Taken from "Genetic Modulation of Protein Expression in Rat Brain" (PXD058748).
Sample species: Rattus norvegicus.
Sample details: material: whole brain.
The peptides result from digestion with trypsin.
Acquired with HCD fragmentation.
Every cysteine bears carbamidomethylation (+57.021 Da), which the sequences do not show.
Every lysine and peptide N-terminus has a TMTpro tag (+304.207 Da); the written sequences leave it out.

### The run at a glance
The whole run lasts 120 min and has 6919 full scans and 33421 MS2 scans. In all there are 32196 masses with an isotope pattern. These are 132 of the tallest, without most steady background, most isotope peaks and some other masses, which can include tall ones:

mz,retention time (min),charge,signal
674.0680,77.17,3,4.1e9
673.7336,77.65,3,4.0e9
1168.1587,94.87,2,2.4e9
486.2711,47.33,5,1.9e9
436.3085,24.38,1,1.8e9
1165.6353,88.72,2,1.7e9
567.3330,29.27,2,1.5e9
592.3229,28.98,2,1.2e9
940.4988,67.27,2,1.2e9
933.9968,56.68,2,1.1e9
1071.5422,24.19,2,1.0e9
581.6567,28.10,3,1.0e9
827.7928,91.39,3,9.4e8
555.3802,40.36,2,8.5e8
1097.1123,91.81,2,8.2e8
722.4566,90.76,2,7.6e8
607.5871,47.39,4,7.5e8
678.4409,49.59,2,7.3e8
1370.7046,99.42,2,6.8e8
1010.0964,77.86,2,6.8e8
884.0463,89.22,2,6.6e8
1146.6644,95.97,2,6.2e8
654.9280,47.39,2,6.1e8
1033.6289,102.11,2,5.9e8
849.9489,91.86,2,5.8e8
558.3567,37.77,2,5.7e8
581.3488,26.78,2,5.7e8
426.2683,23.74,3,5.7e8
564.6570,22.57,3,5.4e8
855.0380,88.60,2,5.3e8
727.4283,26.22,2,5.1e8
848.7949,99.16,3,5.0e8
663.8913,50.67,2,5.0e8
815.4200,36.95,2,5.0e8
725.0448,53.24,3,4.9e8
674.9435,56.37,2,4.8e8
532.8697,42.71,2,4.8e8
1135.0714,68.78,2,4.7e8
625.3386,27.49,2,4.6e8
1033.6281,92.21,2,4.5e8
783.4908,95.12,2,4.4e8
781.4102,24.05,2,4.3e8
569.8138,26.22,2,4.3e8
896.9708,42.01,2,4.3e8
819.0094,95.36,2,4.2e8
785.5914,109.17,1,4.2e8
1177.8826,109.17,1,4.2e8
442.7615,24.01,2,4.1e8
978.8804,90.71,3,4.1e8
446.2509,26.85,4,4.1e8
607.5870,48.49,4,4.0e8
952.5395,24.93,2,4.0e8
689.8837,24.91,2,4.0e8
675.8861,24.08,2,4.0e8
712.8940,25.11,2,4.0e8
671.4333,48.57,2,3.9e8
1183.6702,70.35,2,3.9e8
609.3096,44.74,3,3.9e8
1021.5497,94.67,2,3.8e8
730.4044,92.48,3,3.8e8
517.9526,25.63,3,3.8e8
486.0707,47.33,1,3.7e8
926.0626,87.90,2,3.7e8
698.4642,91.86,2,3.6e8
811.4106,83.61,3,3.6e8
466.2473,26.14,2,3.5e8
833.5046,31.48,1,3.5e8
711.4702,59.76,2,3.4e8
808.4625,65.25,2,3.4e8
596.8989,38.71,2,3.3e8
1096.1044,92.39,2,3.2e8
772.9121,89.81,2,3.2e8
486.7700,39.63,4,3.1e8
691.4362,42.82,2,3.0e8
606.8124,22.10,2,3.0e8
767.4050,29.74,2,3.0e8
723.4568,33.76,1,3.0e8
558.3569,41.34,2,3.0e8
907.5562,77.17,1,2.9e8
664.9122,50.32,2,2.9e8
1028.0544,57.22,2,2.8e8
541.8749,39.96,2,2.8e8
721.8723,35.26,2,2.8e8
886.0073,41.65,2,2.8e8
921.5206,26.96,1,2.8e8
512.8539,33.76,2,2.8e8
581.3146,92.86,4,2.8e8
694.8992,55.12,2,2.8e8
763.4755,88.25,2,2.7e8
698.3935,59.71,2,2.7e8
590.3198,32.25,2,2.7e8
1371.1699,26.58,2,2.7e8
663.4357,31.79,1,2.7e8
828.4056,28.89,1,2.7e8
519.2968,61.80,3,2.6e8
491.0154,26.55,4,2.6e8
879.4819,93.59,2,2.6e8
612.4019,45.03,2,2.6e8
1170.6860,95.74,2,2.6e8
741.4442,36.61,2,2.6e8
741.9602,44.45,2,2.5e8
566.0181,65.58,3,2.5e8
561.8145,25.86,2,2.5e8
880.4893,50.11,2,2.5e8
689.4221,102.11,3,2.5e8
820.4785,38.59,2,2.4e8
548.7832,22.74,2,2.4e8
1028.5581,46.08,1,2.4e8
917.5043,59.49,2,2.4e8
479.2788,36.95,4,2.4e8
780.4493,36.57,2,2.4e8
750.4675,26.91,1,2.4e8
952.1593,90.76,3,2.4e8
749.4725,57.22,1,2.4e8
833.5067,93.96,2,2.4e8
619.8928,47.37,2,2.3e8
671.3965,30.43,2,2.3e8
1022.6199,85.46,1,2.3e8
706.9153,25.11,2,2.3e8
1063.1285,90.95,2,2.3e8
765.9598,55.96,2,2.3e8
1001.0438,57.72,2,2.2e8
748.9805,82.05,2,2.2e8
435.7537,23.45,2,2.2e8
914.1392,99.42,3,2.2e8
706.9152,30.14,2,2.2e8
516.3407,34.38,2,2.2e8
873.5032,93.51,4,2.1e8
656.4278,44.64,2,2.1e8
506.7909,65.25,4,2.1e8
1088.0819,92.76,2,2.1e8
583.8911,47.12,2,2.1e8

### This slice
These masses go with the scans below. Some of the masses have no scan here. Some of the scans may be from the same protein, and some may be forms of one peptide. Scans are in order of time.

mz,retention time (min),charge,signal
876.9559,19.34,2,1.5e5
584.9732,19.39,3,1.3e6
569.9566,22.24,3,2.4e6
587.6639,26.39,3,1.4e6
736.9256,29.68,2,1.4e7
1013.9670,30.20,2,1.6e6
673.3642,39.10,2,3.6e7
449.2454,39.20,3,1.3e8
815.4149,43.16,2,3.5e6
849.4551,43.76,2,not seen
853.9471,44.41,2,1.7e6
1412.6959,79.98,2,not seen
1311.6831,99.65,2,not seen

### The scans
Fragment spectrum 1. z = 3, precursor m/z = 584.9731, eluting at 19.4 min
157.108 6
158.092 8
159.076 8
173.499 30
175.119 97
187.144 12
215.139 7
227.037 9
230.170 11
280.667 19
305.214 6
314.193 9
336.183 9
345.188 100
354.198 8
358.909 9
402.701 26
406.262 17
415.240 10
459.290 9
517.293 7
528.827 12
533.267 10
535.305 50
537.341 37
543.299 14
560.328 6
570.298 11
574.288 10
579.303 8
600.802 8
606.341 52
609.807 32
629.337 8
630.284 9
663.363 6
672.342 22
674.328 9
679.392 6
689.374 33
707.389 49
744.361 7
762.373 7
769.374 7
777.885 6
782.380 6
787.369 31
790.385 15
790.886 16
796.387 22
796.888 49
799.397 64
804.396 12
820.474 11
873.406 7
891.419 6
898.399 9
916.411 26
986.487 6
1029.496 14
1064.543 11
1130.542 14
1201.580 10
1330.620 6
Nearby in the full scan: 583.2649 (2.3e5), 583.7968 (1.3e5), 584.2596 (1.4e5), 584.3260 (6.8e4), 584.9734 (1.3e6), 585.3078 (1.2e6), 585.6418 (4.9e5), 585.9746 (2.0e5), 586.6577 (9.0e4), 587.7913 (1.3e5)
Suggested sequence: TEATLEDEQTRR 99%
Annotated peaks:
157.108 6 y1-H2O+
158.092 8 y1-NH3+
159.076 8 unassigned
173.499 30 unassigned
175.119 97 y1+
187.144 12 int(TL-CO)
215.139 7 int(TL)
227.037 9 unassigned
230.170 11 unassigned
280.667 19 y4++
305.214 6 intact tag
314.193 9 y2-NH3+
336.183 9 y5-H2O++
345.188 100 y5++
354.198 8 unassigned
358.909 9 unassigned
402.701 26 y6++
406.262 17 b1+
415.240 10 y3-NH3+
459.290 9 unassigned
517.293 7 b2-H2O+
528.827 12 unassigned
533.267 10 unassigned
535.305 50 b2+
537.341 37 unassigned
543.299 14 y4-NH3+
560.328 6 y4+
570.298 11 unassigned
574.288 10 y9++
579.303 8 precursor-NH3+++
600.802 8 y10-H2O++
606.341 52 b3+
609.807 32 y10++
629.337 8 unassigned
630.284 9 unassigned
663.363 6 unassigned
672.342 22 y5-NH3+
674.328 9 y11++
679.392 6 a4+
689.374 33 y5+
707.389 49 b4+
744.361 7 unassigned
762.373 7 unassigned
769.374 7 unassigned
777.885 6 unassigned
782.380 6 unassigned
787.369 31 y6-NH3+
790.385 15 unassigned
790.886 16 unassigned
796.387 22 unassigned
796.888 49 unassigned
799.397 64 unassigned
804.396 12 y6+
820.474 11 b5+
873.406 7 unassigned
891.419 6 unassigned
898.399 9 unassigned
916.411 26 y7-NH3+
986.487 6 unassigned
1029.496 14 y8-NH3+
1064.543 11 b7+
1130.542 14 y9-NH3+
1201.580 10 y10-NH3+
1330.620 6 y11-NH3+

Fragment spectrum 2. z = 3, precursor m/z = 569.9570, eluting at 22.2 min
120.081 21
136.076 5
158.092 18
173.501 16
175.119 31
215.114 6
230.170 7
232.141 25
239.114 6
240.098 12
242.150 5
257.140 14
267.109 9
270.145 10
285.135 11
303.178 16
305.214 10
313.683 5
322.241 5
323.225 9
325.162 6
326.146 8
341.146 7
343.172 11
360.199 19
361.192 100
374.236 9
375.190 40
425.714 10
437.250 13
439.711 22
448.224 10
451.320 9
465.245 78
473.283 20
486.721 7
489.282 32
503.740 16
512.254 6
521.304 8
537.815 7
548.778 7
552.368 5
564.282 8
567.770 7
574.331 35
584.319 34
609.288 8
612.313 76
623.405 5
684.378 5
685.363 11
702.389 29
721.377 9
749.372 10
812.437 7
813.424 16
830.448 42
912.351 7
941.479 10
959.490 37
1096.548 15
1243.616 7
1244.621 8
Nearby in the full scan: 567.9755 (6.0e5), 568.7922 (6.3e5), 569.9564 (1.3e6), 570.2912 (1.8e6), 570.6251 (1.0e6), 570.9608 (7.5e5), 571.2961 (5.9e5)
Suggested sequence: CFHEQQTLQGR 99%
Annotated peaks:
120.081 21 imm(F)
136.076 5 unassigned
158.092 18 y1-NH3+
173.501 16 unassigned
175.119 31 y1+
215.114 6 y2-NH3+
230.170 7 unassigned
232.141 25 y2+
239.114 6 int(HE-CO)
240.098 12 unassigned
242.150 5 int(LQ)
257.140 14 int(FH-CO)
267.109 9 int(HE)
270.145 10 unassigned
285.135 11 int(FH)
303.178 16 unassigned
305.214 10 intact tag
313.683 5 unassigned
322.241 5 unassigned
323.225 9 unassigned
325.162 6 unassigned
326.146 8 unassigned
341.146 7 unassigned
343.172 11 y3-NH3+
360.199 19 y3+
361.192 100 unassigned
374.236 9 unassigned
375.190 40 b3++
425.714 10 unassigned
437.250 13 a1+
439.711 22 b4++
448.224 10 unassigned
451.320 9 unassigned
465.245 78 b1+
473.283 20 y4+
486.721 7 unassigned
489.282 32 unassigned
503.740 16 b5++
512.254 6 unassigned
521.304 8 unassigned
537.815 7 unassigned
548.778 7 y9++
552.368 5 unassigned
564.282 8 precursor-NH3+++
567.770 7 b6++
574.331 35 y5+
584.319 34 a2+
609.288 8 b7-H2O++
612.313 76 b2+
623.405 5 unassigned
684.378 5 y6-H2O+
685.363 11 y6-NH3+
702.389 29 y6+
721.377 9 a3+
749.372 10 b3+
812.437 7 y7-H2O+
813.424 16 y7-NH3+
830.448 42 y7+
912.351 7 unassigned
941.479 10 y8-H2O+
959.490 37 y8+
1096.548 15 y9+
1243.616 7 y10+
1244.621 8 y10+ M+1

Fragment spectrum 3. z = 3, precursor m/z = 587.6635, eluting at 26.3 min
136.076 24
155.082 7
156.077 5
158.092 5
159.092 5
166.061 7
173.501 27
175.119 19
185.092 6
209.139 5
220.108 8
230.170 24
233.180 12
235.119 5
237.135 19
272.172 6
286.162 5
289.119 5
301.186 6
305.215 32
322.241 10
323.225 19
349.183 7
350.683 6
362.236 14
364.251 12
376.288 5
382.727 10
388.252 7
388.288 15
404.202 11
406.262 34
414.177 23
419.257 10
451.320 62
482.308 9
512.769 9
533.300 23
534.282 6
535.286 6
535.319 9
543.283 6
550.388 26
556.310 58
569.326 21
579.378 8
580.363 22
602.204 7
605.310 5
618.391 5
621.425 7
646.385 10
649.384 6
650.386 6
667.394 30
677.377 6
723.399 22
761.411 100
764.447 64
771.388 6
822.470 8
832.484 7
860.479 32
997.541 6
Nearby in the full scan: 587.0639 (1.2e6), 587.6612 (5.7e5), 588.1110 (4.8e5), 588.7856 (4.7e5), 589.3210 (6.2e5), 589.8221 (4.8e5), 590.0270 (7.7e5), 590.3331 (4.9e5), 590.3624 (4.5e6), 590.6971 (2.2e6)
Suggested sequence: GGNIDVHPSEK 99%
Annotated peaks:
136.076 24 unassigned
155.082 7 unassigned
156.077 5 unassigned
158.092 5 unassigned
159.092 5 unassigned
166.061 7 unassigned
173.501 27 unassigned
175.119 19 unassigned
185.092 6 unassigned
209.139 5 unassigned
220.108 8 unassigned
230.170 24 unassigned
233.180 12 unassigned
235.119 5 unassigned
237.135 19 unassigned
272.172 6 unassigned
286.162 5 unassigned
289.119 5 unassigned
301.186 6 unassigned
305.215 32 intact tag
322.241 10 unassigned
323.225 19 unassigned
349.183 7 unassigned
350.683 6 unassigned
362.236 14 b1+
364.251 12 unassigned
376.288 5 unassigned
382.727 10 y4++
388.252 7 unassigned
388.288 15 unassigned
404.202 11 unassigned
406.262 34 unassigned
414.177 23 unassigned
419.257 10 b2+
451.320 62 y1+
482.308 9 unassigned
512.769 9 unassigned
533.300 23 b3+
534.282 6 unassigned
535.286 6 unassigned
535.319 9 unassigned
543.283 6 unassigned
550.388 26 unassigned
556.310 58 unassigned
569.326 21 unassigned
579.378 8 unassigned
580.363 22 y2+
602.204 7 unassigned
605.310 5 unassigned
618.391 5 a4+
621.425 7 unassigned
646.385 10 b4+
649.384 6 y3-H2O+
650.386 6 unassigned
667.394 30 y3+
677.377 6 unassigned
723.399 22 unassigned
761.411 100 b5+
764.447 64 y4+
771.388 6 unassigned
822.470 8 unassigned
832.484 7 a6+
860.479 32 b6+
997.541 6 b7+

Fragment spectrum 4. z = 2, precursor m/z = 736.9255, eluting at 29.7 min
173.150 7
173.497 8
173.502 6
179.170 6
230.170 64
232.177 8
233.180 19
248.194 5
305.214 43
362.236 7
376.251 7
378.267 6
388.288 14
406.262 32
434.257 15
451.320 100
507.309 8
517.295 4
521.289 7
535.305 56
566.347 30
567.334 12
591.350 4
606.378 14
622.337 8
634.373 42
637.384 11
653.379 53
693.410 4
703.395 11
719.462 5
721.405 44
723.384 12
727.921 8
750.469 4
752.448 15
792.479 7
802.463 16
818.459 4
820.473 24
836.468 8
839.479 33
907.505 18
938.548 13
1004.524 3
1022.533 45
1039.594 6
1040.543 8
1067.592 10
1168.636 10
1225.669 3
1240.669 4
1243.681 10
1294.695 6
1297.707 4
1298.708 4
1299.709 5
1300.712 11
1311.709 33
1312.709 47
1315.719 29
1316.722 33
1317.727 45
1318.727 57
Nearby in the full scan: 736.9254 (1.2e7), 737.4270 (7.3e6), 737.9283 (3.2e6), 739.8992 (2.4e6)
Suggested sequence: TEVSVSDK 99%
Annotated peaks:
173.150 7 unassigned
173.497 8 unassigned
173.502 6 unassigned
179.170 6 unassigned
230.170 64 unassigned
232.177 8 unassigned
233.180 19 unassigned
248.194 5 unassigned
305.214 43 intact tag
362.236 7 unassigned
376.251 7 unassigned
378.267 6 a1+
388.288 14 unassigned
406.262 32 b1+
434.257 15 unassigned
451.320 100 y1+
507.309 8 a2+
517.295 4 b2-H2O+
521.289 7 unassigned
535.305 56 b2+
566.347 30 y2+
567.334 12 unassigned
591.350 4 unassigned
606.378 14 a3+
622.337 8 unassigned
634.373 42 b3+
637.384 11 unassigned
653.379 53 y3+
693.410 4 a4+
703.395 11 b4-H2O+
719.462 5 unassigned
721.405 44 b4+
723.384 12 unassigned
727.921 8 precursor-H2O++
750.469 4 unassigned
752.448 15 y4+
792.479 7 a5+
802.463 16 b5-H2O+
818.459 4 unassigned
820.473 24 b5+
836.468 8 unassigned
839.479 33 y5+
907.505 18 b6+
938.548 13 y6+
1004.524 3 b7-H2O+
1022.533 45 b7+
1039.594 6 unassigned
1040.543 8 unassigned
1067.592 10 y7+
1168.636 10 unassigned
1225.669 3 unassigned
1240.669 4 unassigned
1243.681 10 unassigned
1294.695 6 unassigned
1297.707 4 unassigned
1298.708 4 unassigned
1299.709 5 unassigned
1300.712 11 unassigned
1311.709 33 unassigned
1312.709 47 unassigned
1315.719 29 unassigned
1316.722 33 unassigned
1317.727 45 unassigned
1318.727 57 unassigned

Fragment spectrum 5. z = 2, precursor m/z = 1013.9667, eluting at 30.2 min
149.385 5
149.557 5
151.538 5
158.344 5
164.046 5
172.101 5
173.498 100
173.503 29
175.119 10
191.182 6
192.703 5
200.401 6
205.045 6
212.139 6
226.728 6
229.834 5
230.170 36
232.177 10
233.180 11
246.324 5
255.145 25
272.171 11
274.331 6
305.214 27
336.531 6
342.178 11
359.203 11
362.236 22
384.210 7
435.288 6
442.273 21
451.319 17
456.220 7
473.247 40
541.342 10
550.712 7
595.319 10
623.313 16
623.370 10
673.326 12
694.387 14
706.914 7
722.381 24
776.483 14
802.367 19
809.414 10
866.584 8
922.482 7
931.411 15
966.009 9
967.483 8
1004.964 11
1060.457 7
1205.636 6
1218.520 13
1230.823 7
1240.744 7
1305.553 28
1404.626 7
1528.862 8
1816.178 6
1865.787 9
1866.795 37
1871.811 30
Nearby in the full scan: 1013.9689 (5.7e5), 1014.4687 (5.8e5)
Suggested sequence: GTCVSSAEEEAENSPR 99%
Annotated peaks:
149.385 5 unassigned
149.557 5 unassigned
151.538 5 unassigned
158.344 5 unassigned
164.046 5 unassigned
172.101 5 unassigned
173.498 100 unassigned
173.503 29 unassigned
175.119 10 y1+
191.182 6 unassigned
192.703 5 unassigned
200.401 6 unassigned
205.045 6 unassigned
212.139 6 unassigned
226.728 6 unassigned
229.834 5 unassigned
230.170 36 unassigned
232.177 10 unassigned
233.180 11 unassigned
246.324 5 unassigned
255.145 25 y2-NH3+
272.171 11 y2+
274.331 6 unassigned
305.214 27 intact tag
336.531 6 unassigned
342.178 11 y3-NH3+
359.203 11 y3+
362.236 22 b1+
384.210 7 unassigned
435.288 6 a2+
442.273 21 unassigned
451.319 17 unassigned
456.220 7 y4-NH3+
473.247 40 y4+
541.342 10 unassigned
550.712 7 unassigned
595.319 10 a3+
623.313 16 b3+
623.370 10 unassigned
673.326 12 y6+
694.387 14 a4+
706.914 7 unassigned
722.381 24 b4+
776.483 14 unassigned
802.367 19 y7+
809.414 10 b5+
866.584 8 unassigned
922.482 7 unassigned
931.411 15 y8+
966.009 9 unassigned
967.483 8 b7+
1004.964 11 precursor-H2O++
1060.457 7 y9+
1205.636 6 unassigned
1218.520 13 y11+
1230.823 7 unassigned
1240.744 7 unassigned
1305.553 28 y12+
1404.626 7 y13+
1528.862 8 unassigned
1816.178 6 unassigned
1865.787 9 unassigned
1866.795 37 unassigned
1871.811 30 unassigned

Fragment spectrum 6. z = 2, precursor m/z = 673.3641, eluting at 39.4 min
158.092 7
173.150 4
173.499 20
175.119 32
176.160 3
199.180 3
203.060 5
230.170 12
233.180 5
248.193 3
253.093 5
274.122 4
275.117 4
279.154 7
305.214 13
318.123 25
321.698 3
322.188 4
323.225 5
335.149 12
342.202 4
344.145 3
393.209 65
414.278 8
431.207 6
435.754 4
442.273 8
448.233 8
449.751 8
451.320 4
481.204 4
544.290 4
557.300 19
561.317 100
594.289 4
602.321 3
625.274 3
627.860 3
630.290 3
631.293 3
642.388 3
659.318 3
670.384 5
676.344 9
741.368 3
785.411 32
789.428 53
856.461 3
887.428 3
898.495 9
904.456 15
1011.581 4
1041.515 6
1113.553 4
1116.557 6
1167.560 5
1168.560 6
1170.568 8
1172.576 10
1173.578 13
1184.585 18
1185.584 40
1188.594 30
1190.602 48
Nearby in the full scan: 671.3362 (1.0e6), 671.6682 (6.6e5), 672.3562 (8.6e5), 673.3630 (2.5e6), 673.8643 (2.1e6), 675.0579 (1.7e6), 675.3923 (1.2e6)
Suggested sequence: HDLDLICR 99%
Annotated peaks:
158.092 7 y1-NH3+
173.150 4 unassigned
173.499 20 unassigned
175.119 32 y1+
176.160 3 unassigned
199.180 3 unassigned
203.060 5 unassigned
230.170 12 unassigned
233.180 5 unassigned
248.193 3 unassigned
253.093 5 unassigned
274.122 4 int(IC)
275.117 4 unassigned
279.154 7 unassigned
305.214 13 intact tag
318.123 25 y2-NH3+
321.698 3 unassigned
322.188 4 unassigned
323.225 5 unassigned
335.149 12 y2+
342.202 4 int(LDL)
344.145 3 int(DLD)
393.209 65 b4++
414.278 8 a1+
431.207 6 y3-NH3+
435.754 4 unassigned
442.273 8 b1+
448.233 8 y3+
449.751 8 b5++
451.320 4 unassigned
481.204 4 unassigned
544.290 4 y4-NH3+
557.300 19 b2+
561.317 100 y4+
594.289 4 unassigned
602.321 3 unassigned
625.274 3 unassigned
627.860 3 unassigned
630.290 3 unassigned
631.293 3 unassigned
642.388 3 a3+
659.318 3 y5-NH3+
670.384 5 b3+
676.344 9 y5+
741.368 3 unassigned
785.411 32 b4+
789.428 53 y6+
856.461 3 unassigned
887.428 3 y7-NH3+
898.495 9 b5+
904.456 15 y7+
1011.581 4 b6+
1041.515 6 unassigned
1113.553 4 unassigned
1116.557 6 unassigned
1167.560 5 unassigned
1168.560 6 unassigned
1170.568 8 unassigned
1172.576 10 unassigned
1173.578 13 unassigned
1184.585 18 unassigned
1185.584 40 unassigned
1188.594 30 unassigned
1190.602 48 unassigned

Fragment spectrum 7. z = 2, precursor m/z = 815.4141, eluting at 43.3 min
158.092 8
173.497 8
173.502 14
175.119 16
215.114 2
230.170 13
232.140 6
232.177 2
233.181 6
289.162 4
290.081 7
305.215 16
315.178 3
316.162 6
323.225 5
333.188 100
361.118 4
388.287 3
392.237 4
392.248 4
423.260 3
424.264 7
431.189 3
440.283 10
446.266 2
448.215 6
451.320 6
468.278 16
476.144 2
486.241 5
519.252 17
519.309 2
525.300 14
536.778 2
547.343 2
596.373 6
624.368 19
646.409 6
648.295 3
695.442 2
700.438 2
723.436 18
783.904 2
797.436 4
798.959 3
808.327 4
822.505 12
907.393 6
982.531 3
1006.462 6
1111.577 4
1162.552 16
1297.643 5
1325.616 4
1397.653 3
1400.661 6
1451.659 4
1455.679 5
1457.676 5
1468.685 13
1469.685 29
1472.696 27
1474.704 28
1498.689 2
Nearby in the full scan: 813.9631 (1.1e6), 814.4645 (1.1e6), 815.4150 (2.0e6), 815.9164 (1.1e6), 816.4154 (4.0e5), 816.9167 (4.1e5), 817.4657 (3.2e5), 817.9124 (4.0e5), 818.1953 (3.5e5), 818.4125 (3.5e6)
Suggested sequence: YGVVVCEADTGR 99%
Annotated peaks:
158.092 8 y1-NH3+
173.497 8 unassigned
173.502 14 unassigned
175.119 16 y1+
215.114 2 y2-NH3+
230.170 13 unassigned
232.140 6 y2+
232.177 2 unassigned
233.181 6 unassigned
289.162 4 unassigned
290.081 7 int(CE)
305.215 16 intact tag
315.178 3 y3-H2O+
316.162 6 y3-NH3+
323.225 5 unassigned
333.188 100 y3+
361.118 4 int(CEA)
388.287 3 unassigned
392.237 4 unassigned
392.248 4 unassigned
423.260 3 unassigned
424.264 7 unassigned
431.189 3 y4-NH3+
440.283 10 a1+
446.266 2 unassigned
448.215 6 y4+
451.320 6 unassigned
468.278 16 b1+
476.144 2 int(CEAD)
486.241 5 unassigned
519.252 17 y5+
519.309 2 unassigned
525.300 14 b2+
536.778 2 unassigned
547.343 2 unassigned
596.373 6 a3+
624.368 19 b3+
646.409 6 unassigned
648.295 3 y6+
695.442 2 a4+
700.438 2 unassigned
723.436 18 b4+
783.904 2 unassigned
797.436 4 unassigned
798.959 3 unassigned
808.327 4 y7+
822.505 12 b5+
907.393 6 y8+
982.531 3 b6+
1006.462 6 y9+
1111.577 4 b7+
1162.552 16 y11+
1297.643 5 b9+
1325.616 4 unassigned
1397.653 3 unassigned
1400.661 6 unassigned
1451.659 4 unassigned
1455.679 5 unassigned
1457.676 5 unassigned
1468.685 13 unassigned
1469.685 29 unassigned
1472.696 27 unassigned
1474.704 28 unassigned
1498.689 2 unassigned

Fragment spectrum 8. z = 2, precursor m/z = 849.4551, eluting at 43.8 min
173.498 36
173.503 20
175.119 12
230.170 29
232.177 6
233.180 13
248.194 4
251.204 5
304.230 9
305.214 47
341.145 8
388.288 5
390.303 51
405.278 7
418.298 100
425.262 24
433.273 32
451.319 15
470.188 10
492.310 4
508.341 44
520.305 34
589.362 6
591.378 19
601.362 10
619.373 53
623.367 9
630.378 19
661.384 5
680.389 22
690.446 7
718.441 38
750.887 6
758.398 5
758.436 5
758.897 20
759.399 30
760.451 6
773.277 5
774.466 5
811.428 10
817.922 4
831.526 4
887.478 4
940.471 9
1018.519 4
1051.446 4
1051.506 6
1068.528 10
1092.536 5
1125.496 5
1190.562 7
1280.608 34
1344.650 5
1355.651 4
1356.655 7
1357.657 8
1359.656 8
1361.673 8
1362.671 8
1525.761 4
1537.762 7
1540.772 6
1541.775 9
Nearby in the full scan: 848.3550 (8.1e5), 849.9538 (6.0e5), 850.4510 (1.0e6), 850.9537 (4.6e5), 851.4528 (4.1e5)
Suggested sequence: LPDQEMGDGK 99%
Annotated peaks:
173.498 36 unassigned
173.503 20 unassigned
175.119 12 unassigned
230.170 29 unassigned
232.177 6 unassigned
233.180 13 unassigned
248.194 4 unassigned
251.204 5 unassigned
304.230 9 unassigned
305.214 47 intact tag
341.145 8 int(PDQ)
388.288 5 unassigned
390.303 51 a1+
405.278 7 unassigned
418.298 100 b1+
425.262 24 unassigned
433.273 32 unassigned
451.319 15 y1+
470.188 10 int(PDQE)
492.310 4 unassigned
508.341 44 y2+
520.305 34 unassigned
589.362 6 unassigned
591.378 19 unassigned
601.362 10 unassigned
619.373 53 unassigned
623.367 9 y3+
630.378 19 b3+
661.384 5 unassigned
680.389 22 y4+
690.446 7 unassigned
718.441 38 unassigned
750.887 6 unassigned
758.398 5 unassigned
758.436 5 b4+
758.897 20 unassigned
759.399 30 unassigned
760.451 6 unassigned
773.277 5 unassigned
774.466 5 unassigned
811.428 10 y5+
817.922 4 unassigned
831.526 4 unassigned
887.478 4 b5+
940.471 9 y6+
1018.519 4 b6+
1051.446 4 unassigned
1051.506 6 y7-NH3+
1068.528 10 y7+
1092.536 5 unassigned
1125.496 5 unassigned
1190.562 7 b8+
1280.608 34 y9+
1344.650 5 unassigned
1355.651 4 unassigned
1356.655 7 unassigned
1357.657 8 unassigned
1359.656 8 unassigned
1361.673 8 unassigned
1362.671 8 unassigned
1525.761 4 unassigned
1537.762 7 unassigned
1540.772 6 unassigned
1541.775 9 unassigned

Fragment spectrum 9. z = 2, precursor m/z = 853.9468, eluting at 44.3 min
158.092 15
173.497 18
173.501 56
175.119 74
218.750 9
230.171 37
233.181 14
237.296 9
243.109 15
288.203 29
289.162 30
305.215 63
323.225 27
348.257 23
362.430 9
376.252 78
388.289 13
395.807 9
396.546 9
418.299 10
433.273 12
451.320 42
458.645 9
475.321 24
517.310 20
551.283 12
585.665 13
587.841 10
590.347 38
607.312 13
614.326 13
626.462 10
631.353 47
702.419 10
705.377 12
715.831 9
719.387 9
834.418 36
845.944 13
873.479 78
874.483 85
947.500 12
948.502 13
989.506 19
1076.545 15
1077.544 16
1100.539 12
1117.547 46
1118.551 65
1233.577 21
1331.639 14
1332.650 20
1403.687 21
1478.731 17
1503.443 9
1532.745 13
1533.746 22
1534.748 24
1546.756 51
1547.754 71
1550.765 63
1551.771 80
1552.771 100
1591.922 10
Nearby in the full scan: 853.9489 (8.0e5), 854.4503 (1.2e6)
Suggested sequence: AVDEDLENQTLR 99%
Annotated peaks:
158.092 15 y1-NH3+
173.497 18 unassigned
173.501 56 unassigned
175.119 74 y1+
218.750 9 unassigned
230.171 37 unassigned
233.181 14 unassigned
237.296 9 unassigned
243.109 15 unassigned
288.203 29 y2+
289.162 30 unassigned
305.215 63 intact tag
323.225 27 unassigned
348.257 23 a1+
362.430 9 unassigned
376.252 78 b1+
388.289 13 unassigned
395.807 9 unassigned
396.546 9 unassigned
418.299 10 unassigned
433.273 12 unassigned
451.320 42 unassigned
458.645 9 unassigned
475.321 24 b2+
517.310 20 y4+
551.283 12 unassigned
585.665 13 unassigned
587.841 10 unassigned
590.347 38 b3+
607.312 13 unassigned
614.326 13 y5-NH3+
626.462 10 unassigned
631.353 47 y5+
702.419 10 unassigned
705.377 12 unassigned
715.831 9 unassigned
719.387 9 b4+
834.418 36 b5+
845.944 13 unassigned
873.479 78 y7+
874.483 85 y7+ M+1
947.500 12 b6+
948.502 13 b6+ M+1
989.506 19 unassigned
1076.545 15 b7+
1077.544 16 b7+ M+1
1100.539 12 unassigned
1117.547 46 y9+
1118.551 65 unassigned
1233.577 21 unassigned
1331.639 14 y11+
1332.650 20 y11+ M+1
1403.687 21 unassigned
1478.731 17 unassigned
1503.443 9 unassigned
1532.745 13 unassigned
1533.746 22 unassigned
1534.748 24 unassigned
1546.756 51 unassigned
1547.754 71 unassigned
1550.765 63 unassigned
1551.771 80 unassigned
1552.771 100 unassigned
1591.922 10 unassigned

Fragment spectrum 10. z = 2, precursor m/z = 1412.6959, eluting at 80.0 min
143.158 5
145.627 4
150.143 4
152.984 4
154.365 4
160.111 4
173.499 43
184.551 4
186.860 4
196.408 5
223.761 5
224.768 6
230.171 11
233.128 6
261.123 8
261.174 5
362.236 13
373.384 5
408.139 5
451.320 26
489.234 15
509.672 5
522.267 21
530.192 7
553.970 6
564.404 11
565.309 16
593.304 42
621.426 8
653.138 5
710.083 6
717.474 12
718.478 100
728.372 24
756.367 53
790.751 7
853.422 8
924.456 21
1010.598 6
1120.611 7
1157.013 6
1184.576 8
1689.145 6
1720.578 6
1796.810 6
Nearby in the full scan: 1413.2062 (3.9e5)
Suggested sequence: GCAYPAPYLDEYGETDPGLK 99%
Annotated peaks:
143.158 5 unassigned
145.627 4 unassigned
150.143 4 unassigned
152.984 4 unassigned
154.365 4 unassigned
160.111 4 unassigned
173.499 43 unassigned
184.551 4 unassigned
186.860 4 unassigned
196.408 5 unassigned
223.761 5 unassigned
224.768 6 unassigned
230.171 11 unassigned
233.128 6 int(YP-CO)
261.123 8 int(YP)
261.174 5 unassigned
362.236 13 b1+
373.384 5 unassigned
408.139 5 int(DEY)
451.320 26 y1+
489.234 15 int(PYLD)
509.672 5 unassigned
522.267 21 b2+
530.192 7 unassigned
553.970 6 unassigned
564.404 11 y2+
565.309 16 a3+
593.304 42 b3+
621.426 8 y3+
653.138 5 unassigned
710.083 6 unassigned
717.474 12 unassigned
718.478 100 y4+
728.372 24 a4+
756.367 53 b4+
790.751 7 unassigned
853.422 8 b5+
924.456 21 b6+
1010.598 6 unassigned
1120.611 7 y8+
1157.013 6 unassigned
1184.576 8 b8+
1689.145 6 unassigned
1720.578 6 unassigned
1796.810 6 unassigned

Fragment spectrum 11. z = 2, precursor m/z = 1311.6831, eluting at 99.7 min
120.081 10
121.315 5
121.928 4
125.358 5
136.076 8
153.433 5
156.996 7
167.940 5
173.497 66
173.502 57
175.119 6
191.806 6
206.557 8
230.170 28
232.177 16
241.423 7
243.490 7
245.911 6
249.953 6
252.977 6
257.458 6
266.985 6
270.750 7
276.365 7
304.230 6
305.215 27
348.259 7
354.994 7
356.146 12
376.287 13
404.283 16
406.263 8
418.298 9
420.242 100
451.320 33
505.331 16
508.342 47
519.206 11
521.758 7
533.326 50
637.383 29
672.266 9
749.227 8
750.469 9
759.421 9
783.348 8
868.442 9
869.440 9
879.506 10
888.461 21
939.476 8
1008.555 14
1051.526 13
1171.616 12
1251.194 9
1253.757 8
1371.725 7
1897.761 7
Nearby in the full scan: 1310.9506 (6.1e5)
Suggested sequence: DLPEEYLSSIYEEIEGK 99%
Annotated peaks:
120.081 10 unassigned
121.315 5 unassigned
121.928 4 unassigned
125.358 5 unassigned
136.076 8 imm(Y)
153.433 5 unassigned
156.996 7 unassigned
167.940 5 unassigned
173.497 66 unassigned
173.502 57 unassigned
175.119 6 unassigned
191.806 6 unassigned
206.557 8 unassigned
230.170 28 unassigned
232.177 16 unassigned
241.423 7 unassigned
243.490 7 unassigned
245.911 6 unassigned
249.953 6 unassigned
252.977 6 unassigned
257.458 6 unassigned
266.985 6 unassigned
270.750 7 unassigned
276.365 7 unassigned
304.230 6 unassigned
305.215 27 intact tag
348.259 7 unassigned
354.994 7 unassigned
356.146 12 int(PEE)
376.287 13 unassigned
404.283 16 unassigned
406.263 8 unassigned
418.298 9 unassigned
420.242 100 b1+
451.320 33 y1+
505.331 16 a2+
508.342 47 y2+
519.206 11 int(PEEY)
521.758 7 unassigned
533.326 50 b2+
637.383 29 y3+
672.266 9 unassigned
749.227 8 unassigned
750.469 9 y4+
759.421 9 b4+
783.348 8 unassigned
868.442 9 unassigned
869.440 9 unassigned
879.506 10 y5+
888.461 21 b5+
939.476 8 unassigned
1008.555 14 y6+
1051.526 13 b6+
1171.616 12 y7+
1251.194 9 unassigned
1253.757 8 unassigned
1371.725 7 y9+
1897.761 7 unassigned

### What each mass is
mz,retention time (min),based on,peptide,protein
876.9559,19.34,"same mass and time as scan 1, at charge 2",TEATLEDEQTRR,Rrbp1
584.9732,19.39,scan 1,TEATLEDEQTRR,Rrbp1
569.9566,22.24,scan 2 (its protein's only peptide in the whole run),CFHEQQTLQGR,Scly (rests on one peptide)
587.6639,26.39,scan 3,GGNIDVHPSEK,Kifap3
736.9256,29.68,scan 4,TEVSVSDK,Cmas
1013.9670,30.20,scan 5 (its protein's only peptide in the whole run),GTCVSSAEEEAENSPR,Epha7 (rests on one peptide)
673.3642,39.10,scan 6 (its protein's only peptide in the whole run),HDLDLICR,Ppp1cc (or a close relative) (rests on one peptide)
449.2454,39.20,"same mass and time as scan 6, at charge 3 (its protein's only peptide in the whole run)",HDLDLICR,Ppp1cc (or a close relative) (rests on one peptide)
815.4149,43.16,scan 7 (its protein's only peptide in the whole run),YGVVVCEADTGR,Gmppb (rests on one peptide)
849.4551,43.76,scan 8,LPDQEMGDGK,Arfgef2
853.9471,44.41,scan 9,AVDEDLENQTLR,Kifap3
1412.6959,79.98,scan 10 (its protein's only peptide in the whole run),GCAYPAPYLDEYGETDPGLK,Ubr1 (rests on one peptide)
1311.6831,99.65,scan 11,DLPEEYLSSIYEEIEGK,Arfgef2

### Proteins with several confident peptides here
- Scans 3 and 9: 2 peptides of Kinesin-associated protein 3 (Kifap3, A0A0G2K0P1). These scans cover residues 31-41 and 263-274 of its 838 residues.
- Scans 8 and 11: 2 peptides of Brefeldin A-inhibited guanine nucleotide-exchange protein 2 (Arfgef2, Q7TSU1). These scans cover residues 603-612 and 816-832 of its 1791 residues.